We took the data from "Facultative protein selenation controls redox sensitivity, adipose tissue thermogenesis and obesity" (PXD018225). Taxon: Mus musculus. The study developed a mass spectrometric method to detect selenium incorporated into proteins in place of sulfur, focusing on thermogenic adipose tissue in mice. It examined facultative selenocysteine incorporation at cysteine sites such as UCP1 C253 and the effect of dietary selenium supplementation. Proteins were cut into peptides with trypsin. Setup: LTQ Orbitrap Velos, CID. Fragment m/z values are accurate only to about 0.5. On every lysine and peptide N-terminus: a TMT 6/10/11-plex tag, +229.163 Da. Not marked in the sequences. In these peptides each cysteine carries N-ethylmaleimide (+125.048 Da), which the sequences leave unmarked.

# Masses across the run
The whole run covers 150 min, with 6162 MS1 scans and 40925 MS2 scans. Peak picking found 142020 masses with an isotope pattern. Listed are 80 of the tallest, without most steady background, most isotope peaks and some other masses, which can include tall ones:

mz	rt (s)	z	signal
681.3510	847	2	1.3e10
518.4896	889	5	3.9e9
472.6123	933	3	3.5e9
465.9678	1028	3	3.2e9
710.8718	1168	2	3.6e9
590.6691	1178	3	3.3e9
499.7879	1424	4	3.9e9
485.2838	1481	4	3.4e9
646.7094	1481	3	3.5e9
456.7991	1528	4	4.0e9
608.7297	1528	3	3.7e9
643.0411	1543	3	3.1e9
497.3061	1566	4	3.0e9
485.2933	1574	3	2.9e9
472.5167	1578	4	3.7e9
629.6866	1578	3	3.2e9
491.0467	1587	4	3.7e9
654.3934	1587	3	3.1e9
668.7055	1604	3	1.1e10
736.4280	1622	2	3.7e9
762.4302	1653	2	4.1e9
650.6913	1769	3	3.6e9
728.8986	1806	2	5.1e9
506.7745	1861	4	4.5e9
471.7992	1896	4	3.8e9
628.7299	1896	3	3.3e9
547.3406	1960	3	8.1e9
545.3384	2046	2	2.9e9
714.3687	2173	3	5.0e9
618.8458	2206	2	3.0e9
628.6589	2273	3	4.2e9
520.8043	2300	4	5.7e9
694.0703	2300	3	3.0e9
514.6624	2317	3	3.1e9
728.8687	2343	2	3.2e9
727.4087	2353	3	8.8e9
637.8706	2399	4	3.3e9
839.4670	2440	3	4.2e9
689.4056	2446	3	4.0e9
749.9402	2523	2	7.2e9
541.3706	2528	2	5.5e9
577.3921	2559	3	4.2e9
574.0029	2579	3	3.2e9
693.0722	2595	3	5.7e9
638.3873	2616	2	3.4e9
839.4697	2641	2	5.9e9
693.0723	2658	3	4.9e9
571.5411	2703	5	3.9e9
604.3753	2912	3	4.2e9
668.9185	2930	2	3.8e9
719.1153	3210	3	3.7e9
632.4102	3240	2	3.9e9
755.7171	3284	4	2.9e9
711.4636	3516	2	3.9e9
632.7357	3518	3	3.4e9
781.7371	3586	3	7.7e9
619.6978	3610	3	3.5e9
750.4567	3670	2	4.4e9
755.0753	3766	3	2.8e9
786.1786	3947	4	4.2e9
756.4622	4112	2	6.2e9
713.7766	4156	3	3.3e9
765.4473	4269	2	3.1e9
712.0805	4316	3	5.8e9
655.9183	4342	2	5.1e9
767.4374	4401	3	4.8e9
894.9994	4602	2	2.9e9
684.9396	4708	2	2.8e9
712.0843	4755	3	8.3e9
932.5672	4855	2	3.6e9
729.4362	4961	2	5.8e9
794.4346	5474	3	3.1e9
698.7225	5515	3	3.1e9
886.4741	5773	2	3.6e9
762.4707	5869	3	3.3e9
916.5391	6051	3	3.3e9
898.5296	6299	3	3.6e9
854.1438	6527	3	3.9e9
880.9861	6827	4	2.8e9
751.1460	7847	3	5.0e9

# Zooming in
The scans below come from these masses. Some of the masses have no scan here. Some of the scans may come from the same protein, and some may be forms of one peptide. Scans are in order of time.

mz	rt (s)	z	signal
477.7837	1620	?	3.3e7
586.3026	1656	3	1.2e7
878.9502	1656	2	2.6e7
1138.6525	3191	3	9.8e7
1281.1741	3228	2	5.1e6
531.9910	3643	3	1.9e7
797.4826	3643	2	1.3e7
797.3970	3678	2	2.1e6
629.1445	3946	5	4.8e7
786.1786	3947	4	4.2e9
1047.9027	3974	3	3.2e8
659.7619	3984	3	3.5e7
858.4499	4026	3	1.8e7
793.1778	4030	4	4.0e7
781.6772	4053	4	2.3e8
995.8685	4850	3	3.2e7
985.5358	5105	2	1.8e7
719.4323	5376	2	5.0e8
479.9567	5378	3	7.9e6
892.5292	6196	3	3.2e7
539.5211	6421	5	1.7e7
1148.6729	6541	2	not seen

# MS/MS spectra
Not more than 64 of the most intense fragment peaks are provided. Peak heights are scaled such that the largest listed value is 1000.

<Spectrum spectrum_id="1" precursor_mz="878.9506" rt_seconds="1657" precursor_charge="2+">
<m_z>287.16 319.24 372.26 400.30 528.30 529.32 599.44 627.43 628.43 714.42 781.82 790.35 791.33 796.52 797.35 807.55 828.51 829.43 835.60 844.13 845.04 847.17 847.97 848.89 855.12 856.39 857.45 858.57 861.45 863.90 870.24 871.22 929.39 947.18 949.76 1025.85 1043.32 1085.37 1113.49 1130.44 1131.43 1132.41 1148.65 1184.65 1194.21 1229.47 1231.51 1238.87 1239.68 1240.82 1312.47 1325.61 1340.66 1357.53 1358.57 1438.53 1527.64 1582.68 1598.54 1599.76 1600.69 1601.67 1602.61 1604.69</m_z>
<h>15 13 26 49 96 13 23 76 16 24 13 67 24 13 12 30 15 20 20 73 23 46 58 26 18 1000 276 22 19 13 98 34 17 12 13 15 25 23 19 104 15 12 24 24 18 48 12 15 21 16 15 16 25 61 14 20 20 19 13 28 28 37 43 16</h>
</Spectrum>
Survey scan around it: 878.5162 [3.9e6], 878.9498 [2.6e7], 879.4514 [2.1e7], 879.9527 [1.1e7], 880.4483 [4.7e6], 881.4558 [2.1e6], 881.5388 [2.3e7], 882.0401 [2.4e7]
Fragment assignments: y9 (1043.32); y10 (1130.44); y11 (1229.47); y12 (1357.53); b2 (400.30); b3 (528.30); b4 (627.43); b5 (714.42); y12-NH3 (1340.66); a2 (372.26); a4 (599.44); precursor-H2O++ (870.24); b3 isotope (529.32); b4 isotope (628.43); y10 isotope (1131.43); y12 isotope (1358.57)
Proposed peptides: {"GIQVSNN[+0.9840]GPCLGSR": "high, 95%"}
Source protein: Long-chain-fatty-acid--CoA ligase 1 (Acsl1, P41216)

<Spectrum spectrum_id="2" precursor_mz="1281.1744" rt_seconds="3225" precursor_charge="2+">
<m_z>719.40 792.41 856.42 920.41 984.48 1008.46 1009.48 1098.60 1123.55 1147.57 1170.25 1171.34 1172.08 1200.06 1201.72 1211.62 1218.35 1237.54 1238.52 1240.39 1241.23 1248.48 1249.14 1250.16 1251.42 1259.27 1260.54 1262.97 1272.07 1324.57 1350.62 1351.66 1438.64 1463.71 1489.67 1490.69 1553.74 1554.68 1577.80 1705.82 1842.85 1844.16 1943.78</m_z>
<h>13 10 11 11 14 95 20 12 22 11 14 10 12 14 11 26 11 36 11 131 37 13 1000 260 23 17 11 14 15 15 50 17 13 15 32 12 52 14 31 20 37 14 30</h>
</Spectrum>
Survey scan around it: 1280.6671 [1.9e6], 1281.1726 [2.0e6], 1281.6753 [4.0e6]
Fragment assignments: y6 (1008.46); y7 (1123.55); y8 (1237.54); y9 (1350.62); y11 (1577.80); y13 (1842.85); y14 (1943.78); b9 (1211.62); b12 (1553.74); y6 isotope (1009.48); y8 isotope (1238.52); y9 isotope (1351.66); b12 isotope (1554.68)
Proposed peptides: {"GAM[+15.9949]ITHQNIINDCSGFIK": "very high, 99%"}
Source protein: Long-chain-fatty-acid--CoA ligase 1 (Acsl1, P41216)

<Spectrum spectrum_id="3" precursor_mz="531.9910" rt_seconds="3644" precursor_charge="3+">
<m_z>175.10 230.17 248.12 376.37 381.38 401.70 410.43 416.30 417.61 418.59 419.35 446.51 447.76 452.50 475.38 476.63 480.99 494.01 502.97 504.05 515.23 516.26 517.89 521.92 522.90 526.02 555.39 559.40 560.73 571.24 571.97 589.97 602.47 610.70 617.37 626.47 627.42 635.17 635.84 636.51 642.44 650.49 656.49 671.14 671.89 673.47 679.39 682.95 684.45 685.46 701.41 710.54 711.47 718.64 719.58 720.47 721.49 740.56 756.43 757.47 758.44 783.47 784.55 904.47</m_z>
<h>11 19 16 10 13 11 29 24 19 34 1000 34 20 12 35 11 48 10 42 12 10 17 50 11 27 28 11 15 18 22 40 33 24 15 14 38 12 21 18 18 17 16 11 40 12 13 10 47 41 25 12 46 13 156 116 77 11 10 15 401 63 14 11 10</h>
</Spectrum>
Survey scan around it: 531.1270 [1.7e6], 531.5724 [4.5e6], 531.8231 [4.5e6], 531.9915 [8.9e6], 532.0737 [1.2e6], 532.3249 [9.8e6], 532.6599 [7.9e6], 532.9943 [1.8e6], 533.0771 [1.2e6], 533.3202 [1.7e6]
Fragment assignments: y5++ (419.35); y8++ (589.97); b1 (416.30); b4 (757.47); b8++ (710.54); y3-NH3 (602.47); b7-H2O++ (522.90); b4 isotope (758.44)
Proposed peptides: {"WLLDFASKR": "very high, 98%"}
Source protein: Long-chain-fatty-acid--CoA ligase 1 (Acsl1, P41216)

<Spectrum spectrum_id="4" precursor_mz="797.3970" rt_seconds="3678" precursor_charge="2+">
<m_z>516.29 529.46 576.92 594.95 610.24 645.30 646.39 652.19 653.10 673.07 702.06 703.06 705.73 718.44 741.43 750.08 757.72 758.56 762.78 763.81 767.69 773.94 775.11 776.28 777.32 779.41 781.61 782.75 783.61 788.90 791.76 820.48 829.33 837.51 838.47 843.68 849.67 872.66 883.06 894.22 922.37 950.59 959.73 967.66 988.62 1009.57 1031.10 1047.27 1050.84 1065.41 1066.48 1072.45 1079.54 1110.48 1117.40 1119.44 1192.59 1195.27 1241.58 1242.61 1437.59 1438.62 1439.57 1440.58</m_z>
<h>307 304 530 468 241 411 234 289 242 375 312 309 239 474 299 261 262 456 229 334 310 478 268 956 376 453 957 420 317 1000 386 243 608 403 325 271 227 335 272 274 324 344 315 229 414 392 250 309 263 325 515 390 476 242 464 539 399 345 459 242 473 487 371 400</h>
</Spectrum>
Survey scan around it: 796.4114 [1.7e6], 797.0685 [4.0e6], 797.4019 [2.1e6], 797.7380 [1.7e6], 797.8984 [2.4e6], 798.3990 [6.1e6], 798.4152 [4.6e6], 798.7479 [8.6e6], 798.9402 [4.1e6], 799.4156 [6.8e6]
Fragment assignments: y3 (516.29); y4 (645.30); y8 (1065.41); b3 (529.46); b6 (820.48)
Proposed peptides: {"GLQ[+0.9840]GSFEELCR": "very low, 30%"}
Source protein: Long-chain-fatty-acid--CoA ligase 1 (Acsl1, P41216), if the peptide is right

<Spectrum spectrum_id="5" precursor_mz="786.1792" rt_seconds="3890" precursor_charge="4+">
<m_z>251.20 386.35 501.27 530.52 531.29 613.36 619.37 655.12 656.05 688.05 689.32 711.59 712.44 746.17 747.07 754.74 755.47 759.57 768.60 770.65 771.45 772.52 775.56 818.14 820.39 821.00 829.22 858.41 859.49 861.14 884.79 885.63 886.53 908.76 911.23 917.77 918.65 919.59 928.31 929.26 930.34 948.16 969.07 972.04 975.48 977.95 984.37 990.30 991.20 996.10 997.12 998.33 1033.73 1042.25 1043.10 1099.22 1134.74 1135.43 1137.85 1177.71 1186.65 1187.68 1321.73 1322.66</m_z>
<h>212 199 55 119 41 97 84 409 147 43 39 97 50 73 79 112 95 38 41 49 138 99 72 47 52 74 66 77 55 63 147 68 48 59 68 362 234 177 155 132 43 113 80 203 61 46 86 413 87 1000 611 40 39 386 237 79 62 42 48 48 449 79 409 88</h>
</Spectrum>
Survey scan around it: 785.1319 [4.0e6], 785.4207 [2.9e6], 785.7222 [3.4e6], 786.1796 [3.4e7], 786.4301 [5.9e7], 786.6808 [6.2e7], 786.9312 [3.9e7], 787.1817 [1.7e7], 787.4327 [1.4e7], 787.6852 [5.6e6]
Fragment assignments: y4 (501.27); y4++ (251.20); y10++ (530.52); y13++ (688.05); y16++ (861.14); y17++ (917.77); y20++ (1137.85); y23+++ (948.16); b3 (771.45); b7++ (655.12); b8++ (711.59); b11++ (884.79); b12++ (928.31); b14++ (1042.25); b23+++ (990.30); y8-NH3 (858.41); a2 or b3++ (386.35); b9++ or b3-NH3 (754.74); y8-NH3 isotope (859.49)
Proposed peptides: {"ALKPPCDLSMQSVEIAGTTDGIRR": "very high, 99%"}
Source protein: Long-chain-fatty-acid--CoA ligase 1 (Acsl1, P41216)

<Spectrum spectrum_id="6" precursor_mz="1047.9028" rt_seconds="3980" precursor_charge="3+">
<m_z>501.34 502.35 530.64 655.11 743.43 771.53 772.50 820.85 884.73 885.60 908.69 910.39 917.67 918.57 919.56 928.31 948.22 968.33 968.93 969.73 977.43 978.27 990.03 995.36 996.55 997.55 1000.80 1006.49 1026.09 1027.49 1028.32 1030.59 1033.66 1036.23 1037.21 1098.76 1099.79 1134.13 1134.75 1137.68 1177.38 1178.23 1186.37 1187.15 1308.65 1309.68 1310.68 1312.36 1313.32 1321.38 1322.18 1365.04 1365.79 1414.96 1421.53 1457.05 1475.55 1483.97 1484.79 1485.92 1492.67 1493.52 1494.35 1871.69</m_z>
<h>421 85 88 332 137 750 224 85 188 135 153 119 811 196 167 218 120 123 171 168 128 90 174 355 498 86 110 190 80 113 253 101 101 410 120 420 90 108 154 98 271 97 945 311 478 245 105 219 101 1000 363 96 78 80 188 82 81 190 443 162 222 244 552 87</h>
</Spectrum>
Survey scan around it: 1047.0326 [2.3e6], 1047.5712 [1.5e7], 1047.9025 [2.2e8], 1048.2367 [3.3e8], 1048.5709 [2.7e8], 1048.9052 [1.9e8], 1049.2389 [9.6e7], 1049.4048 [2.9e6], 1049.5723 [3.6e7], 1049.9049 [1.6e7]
The same neutral mass as scan 5, at another charge, but 2 min later. Shared peaks include scan 5's b7++, b11++, b12++, b23+++, y4, y17++, y20++ and y23+++.
Fragment assignments: y4 (501.34); y17++ (917.67); y20++ (1137.68); y21++ (1186.37); y22++ (1365.04); y22+++ (910.39); y23++ (1421.53); y23+++ (948.22); b3 (771.53); b7 (1308.65); b7++ (655.11); b11++ (884.73); b12++ (928.31); b13++ (977.43); b15++ (1098.76); b16++ (1134.13); b20++ (1321.38); b23+++ (990.03); y17-H2O++ (908.69); b20-H2O++ (1312.36); b23-H2O++ (1475.55); y4 isotope (502.35); b3 isotope (772.50); b7 isotope (1309.68)
Proposed peptides: {"ALKPPCDLSMQSVEIAGTTDGIRR": "very high, 99%"}
Source protein: Long-chain-fatty-acid--CoA ligase 1 (Acsl1, P41216)

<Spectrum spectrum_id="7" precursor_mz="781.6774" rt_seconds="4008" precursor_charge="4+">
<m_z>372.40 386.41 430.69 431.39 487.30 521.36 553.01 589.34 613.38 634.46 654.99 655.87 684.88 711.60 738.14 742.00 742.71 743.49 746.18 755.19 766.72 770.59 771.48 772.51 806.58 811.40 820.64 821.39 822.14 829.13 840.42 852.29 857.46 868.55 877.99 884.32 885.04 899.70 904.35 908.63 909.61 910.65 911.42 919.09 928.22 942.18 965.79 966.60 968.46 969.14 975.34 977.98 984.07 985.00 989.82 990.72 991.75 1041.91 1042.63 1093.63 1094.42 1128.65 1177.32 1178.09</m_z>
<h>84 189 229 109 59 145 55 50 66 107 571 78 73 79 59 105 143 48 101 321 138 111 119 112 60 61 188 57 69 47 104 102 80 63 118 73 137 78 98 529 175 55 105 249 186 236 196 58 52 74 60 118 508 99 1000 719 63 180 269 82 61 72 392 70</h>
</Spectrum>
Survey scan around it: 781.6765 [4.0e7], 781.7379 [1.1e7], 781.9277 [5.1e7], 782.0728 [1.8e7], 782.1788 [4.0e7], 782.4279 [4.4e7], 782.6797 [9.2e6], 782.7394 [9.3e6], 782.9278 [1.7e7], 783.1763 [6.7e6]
Fragment assignments: y8 (857.46); y10++ (521.36); y16++ (852.29); y17++ (908.63); y20++ (1128.65); y21++ (1177.32); y22+++ (904.35); y23+++ (942.18); b3 (771.48); b4 (868.55); b5 (965.79); b7++ (654.99); b8++ (711.60); b9++ (755.19); b10++ (820.64); b12++ (928.22); b23+++ (984.07); y8-NH3 (840.42); y9-NH3 (911.42); b12-H2O++ (919.09); b3++ or a2 (386.41); b13++ or b23-H2O+++ (977.98); b5 isotope (966.60)
Proposed peptides: {"ALKPPCDLSMQSVEIAGTTD[-18.0106]GIRR": "very low, 35%", "ALKPPCDLSMQSVEIAGT[-18.0106]TDGIRR": "very low, 20%", "ALKPPCDLSMQSVEIAGTT[-18.0106]DGIRR": "very low, 20%"}
Positional isomers that this scan does not fully resolve.
Source protein: Long-chain-fatty-acid--CoA ligase 1 (Acsl1, P41216), if the peptide is right

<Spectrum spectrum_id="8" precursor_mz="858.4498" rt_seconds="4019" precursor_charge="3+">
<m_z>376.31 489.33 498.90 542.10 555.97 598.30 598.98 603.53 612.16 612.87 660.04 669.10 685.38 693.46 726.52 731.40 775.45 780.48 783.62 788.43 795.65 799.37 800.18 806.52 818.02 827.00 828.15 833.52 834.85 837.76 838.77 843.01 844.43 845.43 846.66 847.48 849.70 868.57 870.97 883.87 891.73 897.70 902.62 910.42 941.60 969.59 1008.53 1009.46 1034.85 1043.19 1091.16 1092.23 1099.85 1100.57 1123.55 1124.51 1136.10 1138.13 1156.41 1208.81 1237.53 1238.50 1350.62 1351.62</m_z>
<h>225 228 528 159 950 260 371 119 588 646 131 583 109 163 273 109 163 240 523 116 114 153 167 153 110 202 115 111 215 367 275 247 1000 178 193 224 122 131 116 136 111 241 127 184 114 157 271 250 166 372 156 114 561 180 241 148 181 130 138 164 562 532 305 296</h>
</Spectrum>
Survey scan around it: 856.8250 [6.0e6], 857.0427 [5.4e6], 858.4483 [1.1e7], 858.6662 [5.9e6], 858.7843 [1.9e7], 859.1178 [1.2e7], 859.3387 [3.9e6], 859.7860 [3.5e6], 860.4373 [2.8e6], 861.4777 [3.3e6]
Against scan 2, the neutral mass is about 11.99 Da heavier. The peaks in common include scan 2's y6, y7, y8 and y9.
Fragment assignments: y1 (376.31); y2 (489.33); y4 (693.46); y5 (780.48); y6 (1008.53); y7 (1123.55); y8 (1237.53); y9 (1350.62); b5 (731.40); b6 (868.57); b7++ (498.90); b8++ (555.97); b9++ (612.16); b10++ (669.10); b12++ (783.62); b13++ (897.70); b15++ (969.59); b17++ (1099.85); b9-H2O++ (603.53); b10-H2O++ (660.04); y15++ or b16++ (1043.19); y7 isotope (1124.51); y8 isotope (1238.50); y9 isotope (1351.62)
Proposed peptides: {"GAMIT[+27.9949]HQNIINDCSGFIK": "moderate, 70%"}
Source protein: Long-chain-fatty-acid--CoA ligase 1 (Acsl1, P41216), if the peptide is right

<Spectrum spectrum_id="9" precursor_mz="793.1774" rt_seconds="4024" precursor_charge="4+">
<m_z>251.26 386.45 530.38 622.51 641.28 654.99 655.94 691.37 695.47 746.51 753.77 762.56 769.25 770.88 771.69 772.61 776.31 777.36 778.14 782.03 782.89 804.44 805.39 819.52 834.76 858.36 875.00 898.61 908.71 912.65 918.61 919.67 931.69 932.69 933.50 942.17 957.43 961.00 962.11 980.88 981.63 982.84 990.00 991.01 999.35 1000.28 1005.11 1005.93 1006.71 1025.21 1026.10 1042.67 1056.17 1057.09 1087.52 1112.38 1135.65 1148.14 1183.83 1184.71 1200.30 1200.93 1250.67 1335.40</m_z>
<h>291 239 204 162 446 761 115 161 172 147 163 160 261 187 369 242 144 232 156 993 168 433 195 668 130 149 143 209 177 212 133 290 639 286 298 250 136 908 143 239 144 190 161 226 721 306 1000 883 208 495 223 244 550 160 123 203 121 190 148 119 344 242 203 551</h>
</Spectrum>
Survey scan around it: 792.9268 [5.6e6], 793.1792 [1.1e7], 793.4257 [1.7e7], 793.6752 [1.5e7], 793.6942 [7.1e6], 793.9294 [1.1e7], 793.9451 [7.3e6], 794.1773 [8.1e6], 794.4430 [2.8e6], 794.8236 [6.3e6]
Relative to scan 5, the neutral mass is about 27.99 Da heavier. The peaks in common include scan 5's b3, b7++, y4++ and y10++. Shifted by that mass, divided by the ion's charge: scan 5's b11++ to 898.61, b12++ to 942.17, b14++ to 1056.17, b23+++ to 999.35, y16++ to 875.00.
Fragment assignments: y4++ (251.26); y10++ (530.38); y16++ (875.00); y17++ (931.69); y21++ (1200.30); y22+++ (919.67); y23+++ (957.43); b3 (771.69); b7++ (654.99); b9++ (769.25); b10++ (834.76); b11++ (898.61); b12++ (942.17); b14++ (1056.17); b16++ (1148.14); b20++ (1335.40); b23+++ (999.35); y8-NH3 (858.36); b3++ or a2 (386.45)
Proposed peptides: {"ALKPPCDLS[+27.9949]MQSVEIAGTTDGIRR": "moderate, 80%", "ALKPPCDLSMQS[+27.9949]VEIAGTTDGIRR": "very low, 5%"}
Positional isomers that this scan does not fully resolve.
Source protein: Long-chain-fatty-acid--CoA ligase 1 (Acsl1, P41216)

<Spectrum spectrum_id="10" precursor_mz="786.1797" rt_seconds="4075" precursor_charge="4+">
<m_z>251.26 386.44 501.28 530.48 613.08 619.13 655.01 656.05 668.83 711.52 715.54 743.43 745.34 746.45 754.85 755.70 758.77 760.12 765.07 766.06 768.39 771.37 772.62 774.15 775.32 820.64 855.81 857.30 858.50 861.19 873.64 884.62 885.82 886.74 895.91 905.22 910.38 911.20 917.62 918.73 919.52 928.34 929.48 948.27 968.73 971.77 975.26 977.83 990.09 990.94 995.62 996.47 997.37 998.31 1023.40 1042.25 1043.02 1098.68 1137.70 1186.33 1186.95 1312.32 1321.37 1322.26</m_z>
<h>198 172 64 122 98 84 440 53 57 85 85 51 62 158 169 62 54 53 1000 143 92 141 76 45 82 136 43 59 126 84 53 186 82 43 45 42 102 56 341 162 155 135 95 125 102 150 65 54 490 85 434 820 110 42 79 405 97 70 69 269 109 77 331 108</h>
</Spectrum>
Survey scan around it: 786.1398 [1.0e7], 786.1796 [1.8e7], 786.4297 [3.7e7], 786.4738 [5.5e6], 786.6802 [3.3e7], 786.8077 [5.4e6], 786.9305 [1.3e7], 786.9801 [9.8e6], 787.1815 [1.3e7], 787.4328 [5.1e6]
The same precursor as scan 5, but 3 min later. The peaks in common include scan 5's b14++, b23+++, y4, y4++, y10++, y16++, y17++ and y20++.
Fragment assignments: y4 (501.28); y4++ (251.26); y10++ (530.48); y16++ (861.19); y17++ (917.62); y18++ (975.26); y20++ (1137.70); y20+++ (758.77); y21++ (1186.33); y22+++ (910.38); b3 (771.37); b7++ (655.01); b8++ (711.52); b9++ (754.85); b10++ (820.64); b11++ (884.62); b12++ (928.34); b13++ (977.83); b14++ (1042.25); b15++ (1098.68); b20++ (1321.37); b23+++ (990.09); y8-NH3 (858.50); b13-H2O++ (968.73); b20-H2O++ (1312.32); b3++ or a2 (386.44)
Proposed peptides: {"ALKPPCDLSMQSVEIAGTTDGIRR": "very high, 99%"}
Source protein: Long-chain-fatty-acid--CoA ligase 1 (Acsl1, P41216)

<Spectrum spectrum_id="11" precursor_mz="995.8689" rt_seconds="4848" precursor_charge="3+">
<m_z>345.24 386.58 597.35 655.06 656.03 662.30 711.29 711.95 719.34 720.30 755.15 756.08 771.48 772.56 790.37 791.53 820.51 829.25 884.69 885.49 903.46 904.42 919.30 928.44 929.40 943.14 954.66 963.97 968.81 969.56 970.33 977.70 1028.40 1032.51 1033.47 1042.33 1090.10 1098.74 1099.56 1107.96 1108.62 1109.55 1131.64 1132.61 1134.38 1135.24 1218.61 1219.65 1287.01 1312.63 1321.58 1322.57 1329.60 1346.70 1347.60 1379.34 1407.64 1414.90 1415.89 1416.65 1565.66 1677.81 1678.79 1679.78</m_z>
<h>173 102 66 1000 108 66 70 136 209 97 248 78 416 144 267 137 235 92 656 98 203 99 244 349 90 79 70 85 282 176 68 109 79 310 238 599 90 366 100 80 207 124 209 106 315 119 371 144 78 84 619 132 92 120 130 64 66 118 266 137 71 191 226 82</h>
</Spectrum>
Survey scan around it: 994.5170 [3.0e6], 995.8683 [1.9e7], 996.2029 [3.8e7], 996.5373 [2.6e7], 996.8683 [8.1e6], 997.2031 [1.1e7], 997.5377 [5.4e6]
Compared with scan 6, the neutral mass is about 156.10 Da lighter. The peaks in common include that scan's b3, b7++, b11++, b12++, b13++, b15++, b16++ and b20++. Moved by the same mass, divided by the ion's charge: that scan's y4 to 345.24 (y3 here), y21++ to 1107.96 (y20++ here), y22++ to 1287.01 (y21++ here).
Fragment assignments: y3 (345.24); y6 (662.30); y7 (719.34); y8 (790.37); y9 (903.46); y10 (1032.51); y11 (1131.64); y12 (1218.61); y13 (1346.70); y16 (1677.81); y20++ (1107.96); y21++ (1287.01); b3 (771.48); b6++ (597.35); b7++ (655.06); b8++ (711.29); b9++ (755.15); b10++ (820.51); b11++ (884.69); b12++ (928.44); b13++ (977.70); b14++ (1042.33); b15++ (1098.74); b16++ (1134.38); b20++ (1321.58); y13-NH3 (1329.60); b20-NH3++ or b20-H2O++ (1312.63); y7 isotope (720.30); b3 isotope (772.56); y8 isotope (791.53); y9 isotope (904.42); y10 isotope (1033.47); y11 isotope (1132.61); y12 isotope (1219.65); y16 isotope (1678.79)
Proposed peptides: {"ALKPPCDLSMQSVEIAGTTDGIR": "very high, 99%"}
Source protein: Long-chain-fatty-acid--CoA ligase 1 (Acsl1, P41216)

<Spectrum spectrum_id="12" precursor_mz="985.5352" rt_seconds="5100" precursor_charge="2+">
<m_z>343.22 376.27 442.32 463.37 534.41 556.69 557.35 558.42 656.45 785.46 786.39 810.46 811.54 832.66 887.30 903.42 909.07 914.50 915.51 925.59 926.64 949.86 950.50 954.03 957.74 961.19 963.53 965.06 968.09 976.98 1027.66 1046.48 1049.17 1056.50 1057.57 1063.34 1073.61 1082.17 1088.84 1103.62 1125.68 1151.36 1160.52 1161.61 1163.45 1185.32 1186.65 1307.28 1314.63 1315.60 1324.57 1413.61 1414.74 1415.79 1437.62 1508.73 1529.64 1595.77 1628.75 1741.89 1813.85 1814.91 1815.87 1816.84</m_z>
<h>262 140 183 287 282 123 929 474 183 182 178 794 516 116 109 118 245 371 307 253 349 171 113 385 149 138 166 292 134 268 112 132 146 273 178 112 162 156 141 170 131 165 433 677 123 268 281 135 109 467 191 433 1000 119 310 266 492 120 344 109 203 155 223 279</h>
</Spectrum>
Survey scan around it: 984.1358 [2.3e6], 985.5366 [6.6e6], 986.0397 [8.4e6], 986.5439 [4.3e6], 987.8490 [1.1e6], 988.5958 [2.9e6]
Fragment assignments: y1 (376.27); y3 (534.41); y5 (810.46); y6 (925.59); y7 (1056.50); y9 (1314.63); y10 (1413.61); b1 (343.22); b2 (442.32); b3 (557.35); b4 (656.45); b5 (785.46); b6 (914.50); b8 (1160.52); y2 or y6++ (463.37); y5 isotope (811.54); y7 isotope (1057.57)
Proposed peptides: {"LVDVEEMN[+0.9840]YLASK": "very high, 99%"}
Source protein: Long-chain-fatty-acid--CoA ligase 1 (Acsl1, P41216)

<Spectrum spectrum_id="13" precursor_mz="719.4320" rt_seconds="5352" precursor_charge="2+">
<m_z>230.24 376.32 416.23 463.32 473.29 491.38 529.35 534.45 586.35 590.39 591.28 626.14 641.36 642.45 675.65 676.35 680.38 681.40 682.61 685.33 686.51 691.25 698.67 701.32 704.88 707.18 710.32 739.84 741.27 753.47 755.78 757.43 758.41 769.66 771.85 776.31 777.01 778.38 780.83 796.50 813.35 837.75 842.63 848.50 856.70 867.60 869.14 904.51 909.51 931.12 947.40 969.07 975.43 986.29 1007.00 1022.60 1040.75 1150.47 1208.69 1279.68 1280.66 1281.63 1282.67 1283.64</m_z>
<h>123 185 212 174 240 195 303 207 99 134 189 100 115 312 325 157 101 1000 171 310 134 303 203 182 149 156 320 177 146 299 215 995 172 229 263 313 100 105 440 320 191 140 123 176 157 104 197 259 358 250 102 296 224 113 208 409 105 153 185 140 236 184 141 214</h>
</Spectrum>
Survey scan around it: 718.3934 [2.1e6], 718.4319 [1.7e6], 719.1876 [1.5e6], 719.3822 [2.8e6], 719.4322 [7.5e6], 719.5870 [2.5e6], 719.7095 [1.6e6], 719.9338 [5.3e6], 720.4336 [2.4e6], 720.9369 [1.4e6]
Fragment assignments: y1 (376.32); y2 (463.32); y3 (534.45); y4 (681.40); y5 (796.50); y6 (909.51); y7 (1022.60); b1 (416.23); b2 (529.35); b3 (642.45); b4 (757.43); b5 (904.51); b6 (975.43); y5-H2O (778.38); precursor-H2O++ (710.32); b4 isotope (758.41)
Proposed peptides: {"WLLDFASK": "very high, 99%"}
Source protein: Long-chain-fatty-acid--CoA ligase 1 (Acsl1, P41216)

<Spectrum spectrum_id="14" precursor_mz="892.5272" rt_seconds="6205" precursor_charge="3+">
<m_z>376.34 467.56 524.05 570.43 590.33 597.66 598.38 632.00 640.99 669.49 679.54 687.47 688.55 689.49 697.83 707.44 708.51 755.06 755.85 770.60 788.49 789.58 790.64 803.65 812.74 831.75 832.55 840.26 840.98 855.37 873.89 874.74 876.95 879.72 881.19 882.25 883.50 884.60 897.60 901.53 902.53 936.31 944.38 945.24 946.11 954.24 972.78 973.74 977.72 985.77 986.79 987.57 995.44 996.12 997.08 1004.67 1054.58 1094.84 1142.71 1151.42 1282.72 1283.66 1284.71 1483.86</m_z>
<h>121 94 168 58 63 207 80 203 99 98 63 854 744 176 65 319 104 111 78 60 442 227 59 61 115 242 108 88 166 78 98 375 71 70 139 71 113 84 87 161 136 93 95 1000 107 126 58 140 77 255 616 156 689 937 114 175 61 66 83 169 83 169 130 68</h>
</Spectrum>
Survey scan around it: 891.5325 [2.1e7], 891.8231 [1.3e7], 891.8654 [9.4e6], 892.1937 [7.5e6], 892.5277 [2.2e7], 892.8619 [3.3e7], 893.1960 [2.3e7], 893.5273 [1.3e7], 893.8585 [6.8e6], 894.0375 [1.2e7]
Fragment assignments: none made
Proposed peptides: no confident match

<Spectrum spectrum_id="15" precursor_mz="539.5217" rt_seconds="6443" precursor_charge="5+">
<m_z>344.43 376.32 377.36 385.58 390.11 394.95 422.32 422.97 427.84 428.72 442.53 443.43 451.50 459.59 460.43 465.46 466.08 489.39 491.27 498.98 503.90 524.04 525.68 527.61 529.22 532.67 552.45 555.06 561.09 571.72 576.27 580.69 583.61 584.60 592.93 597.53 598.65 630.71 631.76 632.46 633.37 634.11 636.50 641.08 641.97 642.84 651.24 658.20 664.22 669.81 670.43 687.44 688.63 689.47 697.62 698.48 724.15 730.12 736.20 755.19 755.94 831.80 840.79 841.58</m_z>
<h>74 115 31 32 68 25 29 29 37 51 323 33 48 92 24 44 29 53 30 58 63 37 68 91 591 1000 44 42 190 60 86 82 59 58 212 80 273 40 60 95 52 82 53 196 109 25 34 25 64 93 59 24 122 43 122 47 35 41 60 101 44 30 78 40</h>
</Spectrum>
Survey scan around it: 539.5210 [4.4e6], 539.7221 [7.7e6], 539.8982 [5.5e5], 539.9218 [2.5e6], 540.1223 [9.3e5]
Fragment assignments: y1 (376.32); y2 (489.39); y4 (687.44); b10++ (641.08); b11++ (697.62); b12++ (755.19); b11-H2O++ (688.63); y1 isotope (377.36)
Proposed peptides: {"GIAVHPELFSIDNGLLTPTLK": "very high, 98%"}
Source protein: Long-chain-fatty-acid--CoA ligase 1 (Acsl1, P41216)

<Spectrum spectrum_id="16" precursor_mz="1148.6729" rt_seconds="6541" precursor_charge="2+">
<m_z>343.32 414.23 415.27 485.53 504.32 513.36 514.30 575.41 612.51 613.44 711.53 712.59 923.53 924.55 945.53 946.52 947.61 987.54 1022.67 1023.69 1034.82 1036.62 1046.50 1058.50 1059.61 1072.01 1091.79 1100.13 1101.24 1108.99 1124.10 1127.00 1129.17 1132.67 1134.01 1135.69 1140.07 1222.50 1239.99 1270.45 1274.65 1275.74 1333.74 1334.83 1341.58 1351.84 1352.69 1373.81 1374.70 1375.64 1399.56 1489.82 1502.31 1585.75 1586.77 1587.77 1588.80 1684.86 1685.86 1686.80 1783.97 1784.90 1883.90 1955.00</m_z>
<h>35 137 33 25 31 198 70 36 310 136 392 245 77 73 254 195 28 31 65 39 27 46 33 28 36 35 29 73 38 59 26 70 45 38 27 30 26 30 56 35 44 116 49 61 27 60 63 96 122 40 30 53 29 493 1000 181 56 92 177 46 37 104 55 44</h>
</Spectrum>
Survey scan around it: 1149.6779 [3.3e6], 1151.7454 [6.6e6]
Fragment assignments: y2 (504.32); y3 (575.41); y6 (945.53); y7 (1058.50); y9 (1274.65); y10 (1373.81); y12 (1585.75); y13 (1684.86); y14 (1783.97); b1 (343.32); b2 (414.23); b3 (513.36); b4 (612.51); b5 (711.53); b7 (923.53); b8 (1022.67); b11 (1351.84); b11-H2O (1333.74); b2 isotope (415.27); b3 isotope (514.30); b4 isotope (613.44); y6 isotope (946.52); b8 isotope (1023.69); b11 isotope (1352.69)
Proposed peptides: {"IAVVVPDVESLPSWAQK": "very high, 99%"}
Source protein: Long-chain-fatty-acid--CoA ligase 1 (Acsl1, P41216)

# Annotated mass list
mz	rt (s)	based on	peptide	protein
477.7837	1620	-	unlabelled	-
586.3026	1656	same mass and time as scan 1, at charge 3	GIQVSNN[+0.9840]GPCLGSR	Acsl1
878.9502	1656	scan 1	GIQVSNN[+0.9840]GPCLGSR	Acsl1
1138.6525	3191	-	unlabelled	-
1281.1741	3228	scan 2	GAM[+15.9949]ITHQNIINDCSGFIK	Acsl1
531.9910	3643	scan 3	WLLDFASKR	Acsl1
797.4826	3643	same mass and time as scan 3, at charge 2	WLLDFASKR	Acsl1
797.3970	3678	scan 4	GLQ[+0.9840]GSFEELCR (only a guess)	Acsl1, if the peptide is right
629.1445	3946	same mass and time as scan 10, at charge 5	ALKPPCDLSMQSVEIAGTTDGIRR	Acsl1
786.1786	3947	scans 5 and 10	ALKPPCDLSMQSVEIAGTTDGIRR	Acsl1
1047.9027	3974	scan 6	ALKPPCDLSMQSVEIAGTTDGIRR	Acsl1
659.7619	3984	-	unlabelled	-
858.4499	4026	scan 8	GAMIT[+27.9949]HQNIINDCSGFIK (uncertain)	Acsl1, if the peptide is right
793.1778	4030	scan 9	ALKPPCDLS[+27.9949]MQSVEIAGTTDGIRR (site uncertain)	Acsl1
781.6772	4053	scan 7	ALKPPCDLSMQSVEIAGTTD[-18.0106]GIRR (only a guess)	Acsl1, if the peptide is right
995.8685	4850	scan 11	ALKPPCDLSMQSVEIAGTTDGIR	Acsl1
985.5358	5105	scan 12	LVDVEEMN[+0.9840]YLASK	Acsl1
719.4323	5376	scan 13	WLLDFASK	Acsl1
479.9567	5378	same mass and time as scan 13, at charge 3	WLLDFASK	Acsl1
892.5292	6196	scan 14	unlabelled	-
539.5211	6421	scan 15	GIAVHPELFSIDNGLLTPTLK	Acsl1
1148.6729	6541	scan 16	IAVVVPDVESLPSWAQK	Acsl1

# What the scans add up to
- Scans 1, 2, 3, 5, 6, 9, 10, 11, 12, 13, 15 and 16: 9 peptides of Long-chain-fatty-acid--CoA ligase 1 (Acsl1, P41216). These scans cover residues 50-73, 100-113, 286-303, 389-397, 492-504, 599-615 and 656-676 of its 699 residues. Scans 4, 7 and 8 may belong here too.